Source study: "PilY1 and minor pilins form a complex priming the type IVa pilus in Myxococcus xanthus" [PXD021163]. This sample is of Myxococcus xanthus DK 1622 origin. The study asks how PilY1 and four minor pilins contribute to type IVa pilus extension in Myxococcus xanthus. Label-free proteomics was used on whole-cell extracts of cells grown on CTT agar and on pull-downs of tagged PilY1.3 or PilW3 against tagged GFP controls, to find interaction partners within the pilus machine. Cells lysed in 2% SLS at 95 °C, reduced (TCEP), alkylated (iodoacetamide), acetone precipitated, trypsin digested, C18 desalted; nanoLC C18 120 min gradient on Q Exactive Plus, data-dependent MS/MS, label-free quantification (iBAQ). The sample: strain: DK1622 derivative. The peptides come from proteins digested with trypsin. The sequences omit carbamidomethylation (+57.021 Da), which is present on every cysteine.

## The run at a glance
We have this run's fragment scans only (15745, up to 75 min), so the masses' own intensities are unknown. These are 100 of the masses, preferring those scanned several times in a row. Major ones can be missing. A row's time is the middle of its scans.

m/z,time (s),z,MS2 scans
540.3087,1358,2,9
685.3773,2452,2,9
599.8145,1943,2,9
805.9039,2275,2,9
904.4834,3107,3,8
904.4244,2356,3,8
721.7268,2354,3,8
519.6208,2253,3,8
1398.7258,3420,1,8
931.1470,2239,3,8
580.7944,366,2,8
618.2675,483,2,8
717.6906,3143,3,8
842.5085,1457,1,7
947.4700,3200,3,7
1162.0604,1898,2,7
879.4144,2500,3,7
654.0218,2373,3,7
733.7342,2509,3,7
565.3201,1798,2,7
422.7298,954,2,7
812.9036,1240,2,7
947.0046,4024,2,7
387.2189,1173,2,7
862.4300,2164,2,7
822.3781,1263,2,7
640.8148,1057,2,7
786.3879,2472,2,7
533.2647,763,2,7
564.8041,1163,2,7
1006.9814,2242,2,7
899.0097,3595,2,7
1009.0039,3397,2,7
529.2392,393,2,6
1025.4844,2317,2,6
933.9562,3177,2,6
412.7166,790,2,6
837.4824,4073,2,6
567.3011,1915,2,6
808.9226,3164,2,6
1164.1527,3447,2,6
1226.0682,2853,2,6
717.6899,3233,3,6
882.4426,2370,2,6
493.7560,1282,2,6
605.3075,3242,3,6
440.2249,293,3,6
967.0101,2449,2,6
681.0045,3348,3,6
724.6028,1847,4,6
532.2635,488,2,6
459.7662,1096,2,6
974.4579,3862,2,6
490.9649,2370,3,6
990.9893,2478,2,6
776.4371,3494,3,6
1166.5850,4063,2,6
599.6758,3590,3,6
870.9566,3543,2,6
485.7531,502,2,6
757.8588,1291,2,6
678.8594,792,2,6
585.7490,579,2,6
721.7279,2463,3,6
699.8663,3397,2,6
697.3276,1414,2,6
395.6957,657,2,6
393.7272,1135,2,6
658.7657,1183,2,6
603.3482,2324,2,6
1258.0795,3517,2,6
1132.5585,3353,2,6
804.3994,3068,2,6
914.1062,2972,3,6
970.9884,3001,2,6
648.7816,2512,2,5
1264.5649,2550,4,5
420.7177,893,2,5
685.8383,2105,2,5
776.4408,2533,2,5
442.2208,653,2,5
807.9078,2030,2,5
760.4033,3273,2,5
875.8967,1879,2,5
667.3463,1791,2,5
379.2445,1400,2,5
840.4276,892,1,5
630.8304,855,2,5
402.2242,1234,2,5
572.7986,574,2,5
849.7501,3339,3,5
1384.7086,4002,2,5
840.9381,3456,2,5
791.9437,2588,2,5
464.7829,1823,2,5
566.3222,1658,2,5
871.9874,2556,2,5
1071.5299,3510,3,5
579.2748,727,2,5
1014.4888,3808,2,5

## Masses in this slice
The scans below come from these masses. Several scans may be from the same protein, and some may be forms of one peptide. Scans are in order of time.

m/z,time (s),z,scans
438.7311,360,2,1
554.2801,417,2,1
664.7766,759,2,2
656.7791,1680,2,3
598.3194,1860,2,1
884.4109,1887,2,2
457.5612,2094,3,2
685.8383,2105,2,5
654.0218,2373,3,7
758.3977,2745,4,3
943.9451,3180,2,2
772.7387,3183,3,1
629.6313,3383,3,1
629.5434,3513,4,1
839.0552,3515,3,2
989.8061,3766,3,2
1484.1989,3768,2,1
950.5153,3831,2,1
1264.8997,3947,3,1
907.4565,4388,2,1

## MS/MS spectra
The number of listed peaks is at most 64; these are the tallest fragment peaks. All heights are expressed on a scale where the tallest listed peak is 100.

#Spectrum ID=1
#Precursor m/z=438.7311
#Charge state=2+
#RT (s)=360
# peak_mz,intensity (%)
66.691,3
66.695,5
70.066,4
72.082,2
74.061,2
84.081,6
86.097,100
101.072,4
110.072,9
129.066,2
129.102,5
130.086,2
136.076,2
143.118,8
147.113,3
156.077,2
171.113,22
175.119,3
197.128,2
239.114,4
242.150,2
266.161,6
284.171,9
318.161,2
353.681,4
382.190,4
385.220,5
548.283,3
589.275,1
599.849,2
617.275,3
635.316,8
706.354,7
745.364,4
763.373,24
ID: LGASYTHK
Confidence: 99%
Explained peaks:
ion	m/z
imm T	74.061
imm K-NH3	84.081
imm L/I	86.097
internal GA-CO	101.072
imm H	110.072
internal GA	129.066
y1-H2O	129.102
y1-NH3	130.086
imm Y	136.076
a2	143.118
y1	147.113
b2	171.113
internal TH	239.114
b3	242.150
y2-H2O	266.161
y2	284.171
y5++	318.161
y6++	353.681
y7++	382.190
y3	385.220
y4	548.283
y5	635.316
y6	706.354
y7-H2O	745.364
y7	763.373

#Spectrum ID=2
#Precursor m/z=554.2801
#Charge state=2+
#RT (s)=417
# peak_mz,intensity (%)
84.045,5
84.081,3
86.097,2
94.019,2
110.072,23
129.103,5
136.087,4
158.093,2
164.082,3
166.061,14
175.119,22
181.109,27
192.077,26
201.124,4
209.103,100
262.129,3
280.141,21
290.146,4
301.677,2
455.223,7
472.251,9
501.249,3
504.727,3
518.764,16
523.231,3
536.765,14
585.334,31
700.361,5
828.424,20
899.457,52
ID: AHAQDLPAER
Confidence: 99%
Explained peaks:
ion	m/z
imm E-H2O	84.045
imm L/I	86.097
imm H	110.072
y1-NH3	158.093
y1	175.119
a2	181.109
b2	209.103
b3-H2O	262.129
b3	280.141
y4-NH3	455.223
y4	472.251
y9++	518.764
b5	523.231
y5	585.334
y6	700.361
y7	828.424
y8	899.457

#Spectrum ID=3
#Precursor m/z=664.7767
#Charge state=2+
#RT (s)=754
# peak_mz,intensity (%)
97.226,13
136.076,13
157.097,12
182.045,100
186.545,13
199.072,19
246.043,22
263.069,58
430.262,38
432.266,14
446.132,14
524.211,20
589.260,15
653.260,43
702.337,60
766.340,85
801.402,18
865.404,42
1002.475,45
ID: DM[Oxidation]NSVIEDM[Oxidation]SR
Confidence: 99%
Explained peaks:
ion	m/z
b2-CH4SO	199.072
b2	263.069
b4-H2O	446.132
y4	524.211
y5-CH4SO	589.260
y5	653.260
y6-CH4SO	702.337
y6	766.340
y7	865.404

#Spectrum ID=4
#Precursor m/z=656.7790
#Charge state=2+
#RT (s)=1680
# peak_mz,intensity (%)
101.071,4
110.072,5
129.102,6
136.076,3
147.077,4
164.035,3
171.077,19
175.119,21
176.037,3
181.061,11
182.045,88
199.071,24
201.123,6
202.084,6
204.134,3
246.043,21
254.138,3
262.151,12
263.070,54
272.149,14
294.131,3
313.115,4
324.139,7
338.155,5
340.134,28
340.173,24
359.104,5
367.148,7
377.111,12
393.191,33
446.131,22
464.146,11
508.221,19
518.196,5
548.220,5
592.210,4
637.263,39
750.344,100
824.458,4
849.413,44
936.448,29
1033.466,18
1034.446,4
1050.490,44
Against scan 3, the neutral mass is about 16.00 Da lighter. The peaks in common include that scan's b2. Shifted by that mass: scan 3's y4 to 508.221, y5 to 637.263, y6 to 750.344, y7 to 849.413.
ID: DM[Oxidation]NSVIEDMSR
Confidence: 99%
Explained peaks:
ion	m/z
y1	175.119
b2-CH4SO	199.071
internal NS	202.084
y2	262.151
b2	263.070
b3-CH4SO	313.115
b3-H2O	359.104
b3	377.111
y3	393.191
b4-H2O	446.131
b4	464.146
y4	508.221
y5	637.263
y6	750.344
y7	849.413
y8	936.448
y9-NH3	1033.466
y9	1050.490

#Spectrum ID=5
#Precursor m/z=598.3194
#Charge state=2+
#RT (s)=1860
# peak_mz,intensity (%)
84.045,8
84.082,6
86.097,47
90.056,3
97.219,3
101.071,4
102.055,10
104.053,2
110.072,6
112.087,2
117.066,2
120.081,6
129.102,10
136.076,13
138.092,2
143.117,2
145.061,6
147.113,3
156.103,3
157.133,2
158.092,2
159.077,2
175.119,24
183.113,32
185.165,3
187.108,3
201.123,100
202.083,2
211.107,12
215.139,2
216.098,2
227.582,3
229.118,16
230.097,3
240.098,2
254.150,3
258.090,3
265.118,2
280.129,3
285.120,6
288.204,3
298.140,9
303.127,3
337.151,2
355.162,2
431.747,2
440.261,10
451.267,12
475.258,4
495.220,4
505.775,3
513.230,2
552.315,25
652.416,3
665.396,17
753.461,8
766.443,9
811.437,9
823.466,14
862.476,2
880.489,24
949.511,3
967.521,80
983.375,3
ID: EVSGGTLTYLR
Confidence: 99%
Explained peaks:
ion	m/z
imm E-H2O	84.045
imm L/I	86.097
a1	102.055
imm R-NH3	112.087
internal SG-CO	117.066
imm Y	136.076
internal SG	145.061
y1-NH3	158.092
internal GT	159.077
y1	175.119
internal VS	187.108
a2	201.123
internal SGG	202.083
b2-H2O	211.107
internal TL	215.139
internal GGT	216.098
b2	229.118
internal TY	265.118
y2	288.204
b3-H2O	298.140
internal SGGT	303.127
b4-H2O	355.162
y8-H2O++	431.747
y3	451.267
y9-H2O++	475.258
b6-H2O	513.230
y4	552.315
y5	665.396
y6	766.443
y7	823.466
y8-H2O	862.476
y8	880.489
y9-H2O	949.511
y9	967.521

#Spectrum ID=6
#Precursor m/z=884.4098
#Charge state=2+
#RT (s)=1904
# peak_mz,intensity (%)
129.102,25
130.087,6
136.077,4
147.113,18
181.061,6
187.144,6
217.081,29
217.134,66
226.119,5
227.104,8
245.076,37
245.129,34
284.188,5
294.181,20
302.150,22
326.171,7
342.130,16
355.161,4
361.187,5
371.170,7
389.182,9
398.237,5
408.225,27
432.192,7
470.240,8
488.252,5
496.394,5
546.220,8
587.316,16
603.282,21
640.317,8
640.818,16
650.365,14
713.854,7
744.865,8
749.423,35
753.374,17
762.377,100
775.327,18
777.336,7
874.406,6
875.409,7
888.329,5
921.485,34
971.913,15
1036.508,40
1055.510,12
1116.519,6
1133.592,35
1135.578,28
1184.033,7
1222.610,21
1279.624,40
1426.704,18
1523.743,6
ID: DEPFGSVDGDVNKNFK
Confidence: 99%
Explained peaks:
ion	m/z
y1-H2O	129.102
y1-NH3	130.087
y1	147.113
a2	217.081
internal PF-CO	217.134
internal EP	227.104
b2	245.076
internal PF	245.129
y2	294.181
internal PFG	302.150
b3	342.130
internal PFGS	389.182
y3	408.225
internal PFGSV	488.252
b5	546.220
internal PFGSVD	603.282
y12++	640.317
y5	650.365
y13++	713.854
y6	749.423
y14-H2O++	753.374
y14++	762.377
precursor-H2O++	875.409
y8	921.485
y9	1036.508
y10	1135.578
y11	1222.610
y12	1279.624
y13	1426.704
y14	1523.743

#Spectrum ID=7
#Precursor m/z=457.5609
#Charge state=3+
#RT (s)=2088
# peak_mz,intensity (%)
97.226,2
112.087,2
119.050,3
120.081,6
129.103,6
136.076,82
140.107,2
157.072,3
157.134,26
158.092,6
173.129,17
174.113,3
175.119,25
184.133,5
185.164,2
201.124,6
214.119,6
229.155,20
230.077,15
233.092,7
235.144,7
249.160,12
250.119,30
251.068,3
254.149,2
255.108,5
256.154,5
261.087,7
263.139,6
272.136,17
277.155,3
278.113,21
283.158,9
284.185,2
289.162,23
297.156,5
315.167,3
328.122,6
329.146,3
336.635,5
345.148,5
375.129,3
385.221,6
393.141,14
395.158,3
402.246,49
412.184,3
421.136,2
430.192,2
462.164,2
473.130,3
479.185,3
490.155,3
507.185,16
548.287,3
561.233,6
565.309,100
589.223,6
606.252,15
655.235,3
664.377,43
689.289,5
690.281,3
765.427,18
ID: NYDNVTVYLNR
Confidence: 99%
Explained peaks:
ion	m/z
imm R-NH3	112.087
imm Y	136.076
y1-NH3	158.092
internal VT-CO	173.129
y1	175.119
internal VT	201.124
internal NV	214.119
internal DN	230.077
internal VY-CO	235.144
internal YL-CO	249.160
a2	250.119
b2-NH3	261.087
internal VY	263.139
y2-NH3	272.136
internal YL	277.155
b2	278.113
y4++	283.158
y2	289.162
internal NVT-H2O	297.156
internal NVT	315.167
internal DNV	329.146
b3-H2O	375.129
y3-NH3	385.221
b3	393.141
y3	402.246
internal DNVT	430.192
a4	479.185
b4-NH3	490.155
b4	507.185
y4-NH3	548.287
y4	565.309
b5-NH3	589.223
b5	606.252
y5	664.377
b6-H2O	689.289
y6	765.427

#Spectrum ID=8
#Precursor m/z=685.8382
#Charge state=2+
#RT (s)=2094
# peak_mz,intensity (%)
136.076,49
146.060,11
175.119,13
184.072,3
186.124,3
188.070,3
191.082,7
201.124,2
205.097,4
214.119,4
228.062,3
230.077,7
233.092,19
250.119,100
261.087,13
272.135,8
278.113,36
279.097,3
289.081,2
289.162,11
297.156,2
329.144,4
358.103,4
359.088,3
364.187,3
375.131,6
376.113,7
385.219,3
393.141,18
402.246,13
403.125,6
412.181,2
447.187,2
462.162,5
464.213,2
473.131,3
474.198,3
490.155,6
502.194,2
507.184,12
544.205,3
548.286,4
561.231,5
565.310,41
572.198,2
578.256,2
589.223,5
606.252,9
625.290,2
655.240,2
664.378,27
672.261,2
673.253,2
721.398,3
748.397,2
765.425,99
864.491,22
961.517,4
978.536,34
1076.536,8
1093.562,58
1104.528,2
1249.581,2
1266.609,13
Same neutral mass as scan 7, at another charge and at about the same time. Shared peaks include that scan's b4, b5, y1, y2, y3, y4, y5 and y6.
ID: NYDNVTVYLNR
Confidence: 99%
Explained peaks:
ion	m/z
imm Y	136.076
y1	175.119
internal NV-CO	186.124
internal VT	201.124
internal NV	214.119
internal DN	230.077
a2	250.119
b2-NH3	261.087
y2-NH3	272.135
b2	278.113
internal YD	279.097
y2	289.162
internal DNV	329.144
internal TVY	364.187
b3-H2O	375.131
b3-NH3	376.113
y3-NH3	385.219
b3	393.141
y3	402.246
b4-NH3	490.155
b4	507.184
y4-NH3	548.286
y4	565.310
a5	578.256
b5-NH3	589.223
b5	606.252
y5	664.378
y6-NH3	748.397
y6	765.425
y7	864.491
y8-NH3	961.517
y8	978.536
y9-NH3	1076.536
y9	1093.562

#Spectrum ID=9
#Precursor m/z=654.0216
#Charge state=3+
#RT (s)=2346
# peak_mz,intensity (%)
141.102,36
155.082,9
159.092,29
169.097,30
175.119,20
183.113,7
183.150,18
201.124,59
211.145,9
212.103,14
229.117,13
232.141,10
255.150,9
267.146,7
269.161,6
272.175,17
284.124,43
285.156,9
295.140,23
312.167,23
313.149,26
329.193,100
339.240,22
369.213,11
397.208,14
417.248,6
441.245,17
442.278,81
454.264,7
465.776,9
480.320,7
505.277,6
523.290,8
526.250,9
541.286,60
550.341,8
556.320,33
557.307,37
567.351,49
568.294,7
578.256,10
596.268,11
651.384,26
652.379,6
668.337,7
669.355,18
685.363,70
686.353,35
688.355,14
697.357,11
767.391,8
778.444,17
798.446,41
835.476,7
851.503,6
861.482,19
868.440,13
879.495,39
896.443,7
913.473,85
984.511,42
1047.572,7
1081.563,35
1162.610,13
ID: DIKPIPGGTPADLENLPGR
Confidence: 99%
Explained peaks:
ion	m/z
internal PA-CO	141.102
internal PG	155.082
internal PA	169.097
y1	175.119
internal PI-CO	183.150
a2	201.124
internal PI	211.145
internal PGG	212.103
b2	229.117
y2	232.141
internal PAD	284.124
y3-NH3	312.167
internal PGGT	313.149
y3	329.193
internal IKP	339.240
internal PADL	397.208
y4	442.278
b4	454.264
internal PIPGGT	523.290
internal PADLE	526.250
y10++	541.286
y5	556.320
b5	567.351
y6-NH3	668.337
y6	685.363
y14-H2O++	688.355
y14++	697.357
b8	778.444
y7	798.446
a9	851.503
b9-H2O	861.482
b9	879.495
y8-NH3	896.443
y8	913.473
y9	984.511
y10	1081.563
b12	1162.610

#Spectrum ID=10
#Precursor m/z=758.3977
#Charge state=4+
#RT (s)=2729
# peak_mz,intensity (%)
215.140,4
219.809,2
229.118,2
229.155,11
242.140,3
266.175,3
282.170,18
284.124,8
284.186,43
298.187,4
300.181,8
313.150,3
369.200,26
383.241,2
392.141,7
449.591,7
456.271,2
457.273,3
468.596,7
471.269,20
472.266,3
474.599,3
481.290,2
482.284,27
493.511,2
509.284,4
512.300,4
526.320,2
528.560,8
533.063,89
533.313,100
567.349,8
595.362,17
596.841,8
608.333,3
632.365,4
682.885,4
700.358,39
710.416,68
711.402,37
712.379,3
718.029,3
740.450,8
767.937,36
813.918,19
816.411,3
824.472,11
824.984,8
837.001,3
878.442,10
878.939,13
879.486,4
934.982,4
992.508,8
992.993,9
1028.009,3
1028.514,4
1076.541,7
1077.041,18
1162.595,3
Relative to scan 9, the neutral mass is about 1070.52 Da heavier. The peaks in common include scan 9's b2, b5, b9 and b12. Moved by the same mass, divided by the ion's charge: scan 9's y10++ to 1076.541 (y19++ here).
ID: DIKPIPGGTPADLENLPGRVEFQDQAPR
Confidence: 90%
Explained peaks:
ion	m/z
b2	229.118
y4	471.269
b5	567.349
y12++	700.358
y19+++	718.029
y14++	813.918
y15++	878.442
y15++ iso1	878.939
b9	879.486
y16++	934.982
y17++	992.508
y18++	1028.009
y18++ iso1	1028.514
y19++	1076.541
y19++ iso1	1077.041
b12	1162.595

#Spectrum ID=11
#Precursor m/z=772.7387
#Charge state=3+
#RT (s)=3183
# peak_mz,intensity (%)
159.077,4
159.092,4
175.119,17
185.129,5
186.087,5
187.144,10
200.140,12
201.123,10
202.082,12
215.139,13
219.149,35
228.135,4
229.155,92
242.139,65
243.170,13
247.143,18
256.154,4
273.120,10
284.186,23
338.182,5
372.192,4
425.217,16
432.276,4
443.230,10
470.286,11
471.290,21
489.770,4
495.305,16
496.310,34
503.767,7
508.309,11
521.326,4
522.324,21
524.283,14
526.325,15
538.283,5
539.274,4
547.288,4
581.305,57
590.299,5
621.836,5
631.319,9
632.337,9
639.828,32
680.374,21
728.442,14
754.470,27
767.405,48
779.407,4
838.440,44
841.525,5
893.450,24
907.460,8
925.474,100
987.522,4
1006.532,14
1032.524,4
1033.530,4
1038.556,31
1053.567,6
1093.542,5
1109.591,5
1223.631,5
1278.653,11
ID: VFGAKEFNISNALSASVGVSYR
Confidence: 99%
Explained peaks:
ion	m/z
internal SA	159.077
y1	175.119
internal AL	185.129
internal NA	186.087
internal AK	200.140
internal IS	201.123
internal SN	202.082
a2	219.149
internal NI	228.135
b2	247.143
internal SNA	273.120
y2	338.182
y3	425.217
b9++	503.767
y4	524.283
b10-H2O++	538.283
b10++	547.288
y5	581.305
b12-NH3++	631.319
b6	632.337
b12++	639.828
y6	680.374
y7	767.405
b7	779.407
y8	838.440
b8	893.450
y17++	907.460
y9	925.474
b9	1006.532
y10	1038.556
y11	1109.591
y12	1223.631
b12	1278.653

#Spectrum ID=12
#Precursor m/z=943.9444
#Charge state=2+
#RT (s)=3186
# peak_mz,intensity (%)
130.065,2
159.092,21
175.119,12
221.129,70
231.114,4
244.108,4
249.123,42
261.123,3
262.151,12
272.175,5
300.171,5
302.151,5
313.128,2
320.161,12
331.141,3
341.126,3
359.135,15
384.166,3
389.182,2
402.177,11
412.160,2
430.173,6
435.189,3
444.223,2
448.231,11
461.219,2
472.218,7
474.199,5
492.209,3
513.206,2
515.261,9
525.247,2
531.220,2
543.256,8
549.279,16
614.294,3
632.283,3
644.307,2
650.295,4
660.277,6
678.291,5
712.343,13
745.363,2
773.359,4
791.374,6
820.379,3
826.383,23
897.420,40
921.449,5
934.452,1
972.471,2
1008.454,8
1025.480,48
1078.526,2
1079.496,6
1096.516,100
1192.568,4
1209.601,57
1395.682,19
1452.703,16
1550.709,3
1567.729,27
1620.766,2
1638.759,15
ID: TFADGWLAQANYTWSR
Confidence: 99%
Explained peaks:
ion	m/z
imm W	159.092
y1	175.119
a2	221.129
b2-H2O	231.114
internal GW	244.108
b2	249.123
y2	262.151
internal WL-CO	272.175
internal WL	300.171
b3-H2O	302.151
b3	320.161
internal DGW	359.135
internal ADGW	430.173
b4	435.189
y3	448.231
internal DGWL	472.218
b5-H2O	474.199
b5	492.209
y4	549.279
a6	650.295
b6-H2O	660.277
b6	678.291
y5	712.343
b7-H2O	773.359
b7	791.374
y6	826.383
y7	897.420
y8-NH3	1008.454
y8	1025.480
y9-NH3	1079.496
y9	1096.516
y10-NH3	1192.568
y10	1209.601
y11	1395.682
y12	1452.703
y13-NH3	1550.709
y13	1567.729
y14-H2O	1620.766
y14	1638.759

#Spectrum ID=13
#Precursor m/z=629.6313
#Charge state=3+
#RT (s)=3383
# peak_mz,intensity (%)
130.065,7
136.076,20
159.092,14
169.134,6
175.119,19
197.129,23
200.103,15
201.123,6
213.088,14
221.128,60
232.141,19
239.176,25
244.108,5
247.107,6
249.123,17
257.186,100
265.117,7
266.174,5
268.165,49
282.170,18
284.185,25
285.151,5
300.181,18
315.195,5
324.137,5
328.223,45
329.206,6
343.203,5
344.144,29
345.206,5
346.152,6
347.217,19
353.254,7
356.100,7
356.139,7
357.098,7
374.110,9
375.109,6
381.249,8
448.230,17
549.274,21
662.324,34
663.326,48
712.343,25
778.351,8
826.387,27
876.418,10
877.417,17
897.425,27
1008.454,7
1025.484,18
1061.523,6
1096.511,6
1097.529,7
Same neutral mass as scan 12, at another charge, but 3 min later. Shared peaks include scan 12's y1, y3, y4, y5, y6, y7, y8 and y9.
ID: TFADGWLAQANYTWSR
Confidence: 99%
Explained peaks:
ion	m/z
imm Y	136.076
imm W	159.092
y1	175.119
a2	221.128
b2	249.123
y3	448.230
y4	549.274
y5	712.343
y6	826.387
y7	897.425
y8-NH3	1008.454
y8	1025.484
b10	1061.523
y9	1096.511

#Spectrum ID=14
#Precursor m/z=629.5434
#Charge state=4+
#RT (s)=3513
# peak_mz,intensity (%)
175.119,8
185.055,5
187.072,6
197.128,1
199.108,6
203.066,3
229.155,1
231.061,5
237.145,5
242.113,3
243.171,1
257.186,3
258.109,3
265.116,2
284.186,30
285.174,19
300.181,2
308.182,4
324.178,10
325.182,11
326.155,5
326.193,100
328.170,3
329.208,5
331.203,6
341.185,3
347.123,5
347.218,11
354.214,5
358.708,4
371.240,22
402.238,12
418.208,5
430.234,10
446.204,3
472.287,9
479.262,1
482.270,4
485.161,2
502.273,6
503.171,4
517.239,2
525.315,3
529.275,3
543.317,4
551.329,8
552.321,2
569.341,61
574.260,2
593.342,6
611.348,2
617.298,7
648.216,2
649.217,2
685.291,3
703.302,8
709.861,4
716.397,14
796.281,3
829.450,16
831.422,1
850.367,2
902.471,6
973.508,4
ID: DDGNTYFLGNPGSGFAGEFPTPVR
Confidence: 90%
Explained peaks:
ion	m/z
y1	175.119
a2	203.066
b2	231.061
internal PGS	242.113
internal AGE	258.109
y5++	285.174
y3-NH3	354.214
y6++	358.708
y3	371.240
internal PGSGF	446.204
y4	472.287
b5-H2O	485.161
b5	503.171
internal PGSGFA	517.239
y5-H2O	551.329
y5	569.341
y14++	709.861
b7-NH3	796.281
y8	902.471
y9	973.508

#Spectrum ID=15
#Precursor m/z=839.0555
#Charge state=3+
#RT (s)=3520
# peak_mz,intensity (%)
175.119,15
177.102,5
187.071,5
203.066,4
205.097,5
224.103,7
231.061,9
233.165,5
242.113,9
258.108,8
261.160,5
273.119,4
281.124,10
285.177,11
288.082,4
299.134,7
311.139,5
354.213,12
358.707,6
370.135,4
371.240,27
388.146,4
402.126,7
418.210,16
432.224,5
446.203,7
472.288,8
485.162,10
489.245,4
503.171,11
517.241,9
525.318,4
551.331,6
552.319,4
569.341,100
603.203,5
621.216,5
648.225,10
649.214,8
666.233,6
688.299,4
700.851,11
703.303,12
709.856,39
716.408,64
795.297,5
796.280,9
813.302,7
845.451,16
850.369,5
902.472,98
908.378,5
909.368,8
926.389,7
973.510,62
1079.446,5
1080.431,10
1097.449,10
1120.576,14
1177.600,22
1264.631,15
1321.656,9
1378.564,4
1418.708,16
Same neutral mass as scan 14, in a different charge state and at about the same time. The peaks in common include scan 14's y3, y4, y5, y5++, y6++, y8, y9 and y14++.
ID: DDGNTYFLGNPGSGFAGEFPTPVR
Confidence: 99%
Explained peaks:
ion	m/z
y1	175.119
internal GF-CO	177.102
internal GE	187.071
a2	203.066
internal GF	205.097
internal PGS-H2O	224.103
b2	231.061
internal FL-CO	233.165
internal PGS	242.113
internal AGE	258.108
internal FL	261.160
internal GNT	273.119
y5++	285.177
b3	288.082
internal PGSG	299.134
internal YF	311.139
y3-NH3	354.213
y6++	358.707
y3	371.240
internal DGNT	388.146
b4	402.126
internal FLGN	432.224
internal PGSGF	446.203
y4	472.288
b5-H2O	485.162
b5	503.171
internal PGSGFA	517.241
y5-H2O	551.331
y5-NH3	552.319
y5	569.341
b6-H2O	648.225
b6-NH3	649.214
b6	666.233
y14-H2O++	700.851
y14++	709.856
y6	716.408
b7-H2O	795.297
b7-NH3	796.280
b7	813.302
y7	845.451
y8	902.472
b8-H2O	908.378
b8-NH3	909.368
b8	926.389
y9	973.510
b10-H2O	1079.446
b10-NH3	1080.431
b10	1097.449
y10	1120.576
y11	1177.600
y12	1264.631
y13	1321.656
b14-NH3	1378.564
y14	1418.708

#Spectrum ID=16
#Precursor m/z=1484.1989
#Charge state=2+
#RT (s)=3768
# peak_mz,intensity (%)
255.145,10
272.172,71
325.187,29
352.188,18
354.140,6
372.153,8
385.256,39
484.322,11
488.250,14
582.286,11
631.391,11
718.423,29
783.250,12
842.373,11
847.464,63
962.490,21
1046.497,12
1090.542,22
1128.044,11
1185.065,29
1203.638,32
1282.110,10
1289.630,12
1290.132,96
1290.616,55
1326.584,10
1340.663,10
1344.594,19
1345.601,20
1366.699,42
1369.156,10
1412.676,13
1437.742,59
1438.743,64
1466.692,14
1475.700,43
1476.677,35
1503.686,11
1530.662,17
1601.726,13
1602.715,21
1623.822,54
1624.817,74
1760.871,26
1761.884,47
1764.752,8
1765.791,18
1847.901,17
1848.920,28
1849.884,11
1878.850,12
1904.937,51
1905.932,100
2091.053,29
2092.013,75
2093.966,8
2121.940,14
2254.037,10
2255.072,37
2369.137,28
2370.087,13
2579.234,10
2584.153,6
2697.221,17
ID: GSSGTPINYWGSHWAYLQDESFVLPR
Confidence: 90%
Explained peaks:
ion	m/z
y2-NH3	255.145
y2	272.172
internal PIN	325.187
b5-H2O	372.153
y3	385.256
y4	484.322
internal PINY	488.250
b7-H2O	582.286
y5	631.391
y6	718.423
y7	847.464
y8	962.490
y9	1090.542
y10	1203.638
y21++	1289.630
b13-H2O	1326.584
b13	1344.594
b13 iso1	1345.601
y11	1366.699
y12	1437.742
y12 iso1	1438.743
precursor-NH3++	1475.700
b14	1530.662
b15	1601.726
y13	1623.822
y13 iso1	1624.817
y14	1760.871
y14 iso1	1761.884
b16	1764.752
y15	1847.901
y15 iso1	1848.920
y16	1904.937
y16 iso1	1905.932
y18	2254.037

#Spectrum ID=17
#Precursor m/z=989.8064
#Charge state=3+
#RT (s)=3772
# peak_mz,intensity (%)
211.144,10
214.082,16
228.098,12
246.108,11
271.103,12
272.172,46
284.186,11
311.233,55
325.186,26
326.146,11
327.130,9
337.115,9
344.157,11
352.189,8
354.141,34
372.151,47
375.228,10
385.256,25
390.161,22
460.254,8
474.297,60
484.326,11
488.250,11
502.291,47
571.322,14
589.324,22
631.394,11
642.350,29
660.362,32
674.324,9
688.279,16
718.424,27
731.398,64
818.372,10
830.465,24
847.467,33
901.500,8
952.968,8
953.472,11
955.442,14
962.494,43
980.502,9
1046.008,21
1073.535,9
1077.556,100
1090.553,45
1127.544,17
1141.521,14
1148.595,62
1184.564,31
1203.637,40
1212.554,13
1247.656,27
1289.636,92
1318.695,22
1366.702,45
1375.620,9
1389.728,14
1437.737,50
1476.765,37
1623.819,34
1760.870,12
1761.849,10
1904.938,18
Same neutral mass as scan 16, in a different charge state and at about the same time. Shared peaks include that scan's y9, y10, y11, y12, y13, y14, y16 and y21++.
ID: GSSGTPINYWGSHWAYLQDESFVLPR
Confidence: 99%
Explained peaks:
ion	m/z
internal PI	211.144
b3-H2O	214.082
internal SGT-H2O	228.098
internal SGT	246.108
b4-H2O	271.103
y2	272.172
internal PIN	325.186
b5-H2O	372.151
y3	385.256
b5	390.161
y4	484.326
internal PINY	488.250
y5	631.394
y6	718.424
y7	847.467
y16++	952.968
y16++ iso1	953.472
y8	962.494
y17++	1046.008
y9-NH3	1073.535
y9	1090.553
y18++	1127.544
y19++	1184.564
y10	1203.637
y21++	1289.636
y11	1366.702
y12	1437.737
y13	1623.819
y14	1760.870
y16	1904.938

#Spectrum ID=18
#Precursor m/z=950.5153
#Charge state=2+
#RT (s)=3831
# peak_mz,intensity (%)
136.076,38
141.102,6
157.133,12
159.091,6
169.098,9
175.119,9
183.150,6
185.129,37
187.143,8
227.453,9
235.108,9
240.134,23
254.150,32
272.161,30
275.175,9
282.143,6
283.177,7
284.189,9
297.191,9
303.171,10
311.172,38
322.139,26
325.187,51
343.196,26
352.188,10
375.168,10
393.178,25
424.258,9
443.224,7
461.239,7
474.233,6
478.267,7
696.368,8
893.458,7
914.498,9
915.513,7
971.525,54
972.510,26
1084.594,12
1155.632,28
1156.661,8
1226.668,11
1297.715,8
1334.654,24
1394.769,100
ID: ALSAYPAAAIGPEWLLEK
Confidence: 99%
Explained peaks:
ion	m/z
imm Y	136.076
internal PA-CO	141.102
a2	157.133
imm W	159.091
internal PA	169.098
b2	185.129
internal AY	235.108
internal PAA	240.134
b3-H2O	254.150
b3	272.161
internal PAAA	311.172
internal SAY	322.139
b4-H2O	325.187
b4	343.196
internal PAAAI	424.258
y7	914.498
y8	971.525
y9	1084.594
y10	1155.632
y11	1226.668
y12	1297.715
y13	1394.769

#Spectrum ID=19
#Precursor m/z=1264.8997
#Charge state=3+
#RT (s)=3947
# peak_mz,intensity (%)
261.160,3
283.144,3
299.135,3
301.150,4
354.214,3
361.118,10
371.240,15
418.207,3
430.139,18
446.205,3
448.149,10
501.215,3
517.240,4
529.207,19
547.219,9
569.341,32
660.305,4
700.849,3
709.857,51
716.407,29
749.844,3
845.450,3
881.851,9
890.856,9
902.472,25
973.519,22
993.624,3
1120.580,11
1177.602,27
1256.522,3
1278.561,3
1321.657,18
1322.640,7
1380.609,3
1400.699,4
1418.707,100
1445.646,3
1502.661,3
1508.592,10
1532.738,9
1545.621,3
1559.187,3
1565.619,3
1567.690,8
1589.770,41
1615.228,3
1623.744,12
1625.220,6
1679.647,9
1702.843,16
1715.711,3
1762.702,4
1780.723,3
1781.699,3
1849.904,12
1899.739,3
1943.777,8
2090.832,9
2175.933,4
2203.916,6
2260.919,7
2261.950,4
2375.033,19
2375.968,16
Relative to scan 15, the neutral mass is about 1277.53 Da heavier. Shared peaks include that scan's y7, y8, y9, y10, y11, y13, y14 and y14++. Shifted by that mass: scan 15's b2 to 1508.592 (b13 here), b3 to 1565.619 (b14 here), b4 to 1679.647 (b15 here), b5 to 1780.723 (b16 here), b6 to 1943.777 (b17 here).
ID: DMNSVIEDMSRDDGNTYFLGNPGSGFAGEFPTPVR
Confidence: 99%
Explained peaks:
ion	m/z
internal FL	261.160
internal PGSG	299.135
internal NSV	301.150
y3-NH3	354.214
b3	361.118
y3	371.240
b4-H2O	430.139
internal PGSGF	446.205
b4	448.149
internal PGSGFA	517.240
b5-H2O	529.207
b5	547.219
y5	569.341
b6	660.305
y14-H2O++	700.849
y14++	709.857
y6	716.407
y7	845.450
b16-H2O++	881.851
b16++	890.856
y8	902.472
y9	973.519
y10	1120.580
y11	1177.602
b23-NH3++	1256.522
b11	1278.561
y13	1321.657
y14-H2O	1400.699
y14	1418.707
y28++	1502.661
b13	1508.592
y15	1532.738
b14	1565.619
y16	1589.770
y30-NH3++	1615.228
y30++	1623.744
b15	1679.647
y17	1702.843
b16-H2O	1762.702
b16	1780.723
y18	1849.904
b17	1943.777
b18	2090.832
a19	2175.933
b19	2203.916
b20	2260.919
b21	2375.033

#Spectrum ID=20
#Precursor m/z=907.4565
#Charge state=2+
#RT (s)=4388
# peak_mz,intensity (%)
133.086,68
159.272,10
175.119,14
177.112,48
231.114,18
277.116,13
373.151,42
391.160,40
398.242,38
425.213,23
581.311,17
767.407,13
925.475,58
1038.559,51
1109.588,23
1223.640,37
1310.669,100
Compared with scan 11, this peptide measures about 502.30 Da lighter. The peaks in common include that scan's y1, y3, y5, y7, y9, y10, y11 and y12. Shifted by that mass: that scan's b7 to 277.116 (b2 here), b8 to 391.160 (b3 here).
ID: EFNISNALSASVGVSYR
Confidence: 99%
Explained peaks:
ion	m/z
y1	175.119
b2	277.116
b3-H2O	373.151
b3	391.160
y3	425.213
y5	581.311
y7	767.407
y9	925.475
y10	1038.559
y11	1109.588
y12	1223.640
y13	1310.669

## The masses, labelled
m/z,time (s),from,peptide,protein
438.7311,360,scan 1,LGASYTHK,oar
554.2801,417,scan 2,AHAQDLPAER,Uncharacterized protein (Q1DFZ6)
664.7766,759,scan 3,DM[Oxidation]NSVIEDM[Oxidation]SR,oar
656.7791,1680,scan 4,DM[Oxidation]NSVIEDMSR,oar
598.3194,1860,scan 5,EVSGGTLTYLR,Uncharacterized protein (Q1DFZ6)
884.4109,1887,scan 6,DEPFGSVDGDVNKNFK,oar
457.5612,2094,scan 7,NYDNVTVYLNR,oar
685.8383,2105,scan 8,NYDNVTVYLNR,oar
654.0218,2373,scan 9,DIKPIPGGTPADLENLPGR,oar
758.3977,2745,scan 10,DIKPIPGGTPADLENLPGRVEFQDQAPR,oar
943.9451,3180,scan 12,TFADGWLAQANYTWSR,oar
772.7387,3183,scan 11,VFGAKEFNISNALSASVGVSYR,oar
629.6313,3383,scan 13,TFADGWLAQANYTWSR,oar
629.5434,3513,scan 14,DDGNTYFLGNPGSGFAGEFPTPVR,oar
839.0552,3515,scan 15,DDGNTYFLGNPGSGFAGEFPTPVR,oar
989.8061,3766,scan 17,GSSGTPINYWGSHWAYLQDESFVLPR,oar
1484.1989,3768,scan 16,GSSGTPINYWGSHWAYLQDESFVLPR,oar
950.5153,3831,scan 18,ALSAYPAAAIGPEWLLEK,Uncharacterized protein (Q1DFZ6)
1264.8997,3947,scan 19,DMNSVIEDMSRDDGNTYFLGNPGSGFAGEFPTPVR,oar
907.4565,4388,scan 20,EFNISNALSASVGVSYR,oar

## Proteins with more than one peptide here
- Scans 1, 3, 4, 6, 7, 8, 9, 10, 11, 12, 13, 14, 15, 16, 17, 19 and 20: 12 peptides of TonB-dependent transporter Oar (oar, P38370). These scans cover residues 782-851, 898-945 and 999-1042 of its 1061 residues.
- Scans 2, 5 and 18: 3 peptides of Uncharacterized protein (MXAN_0144, Q1DFZ6). These scans cover residues 166-176, 354-363 and 482-499 of its 910 residues.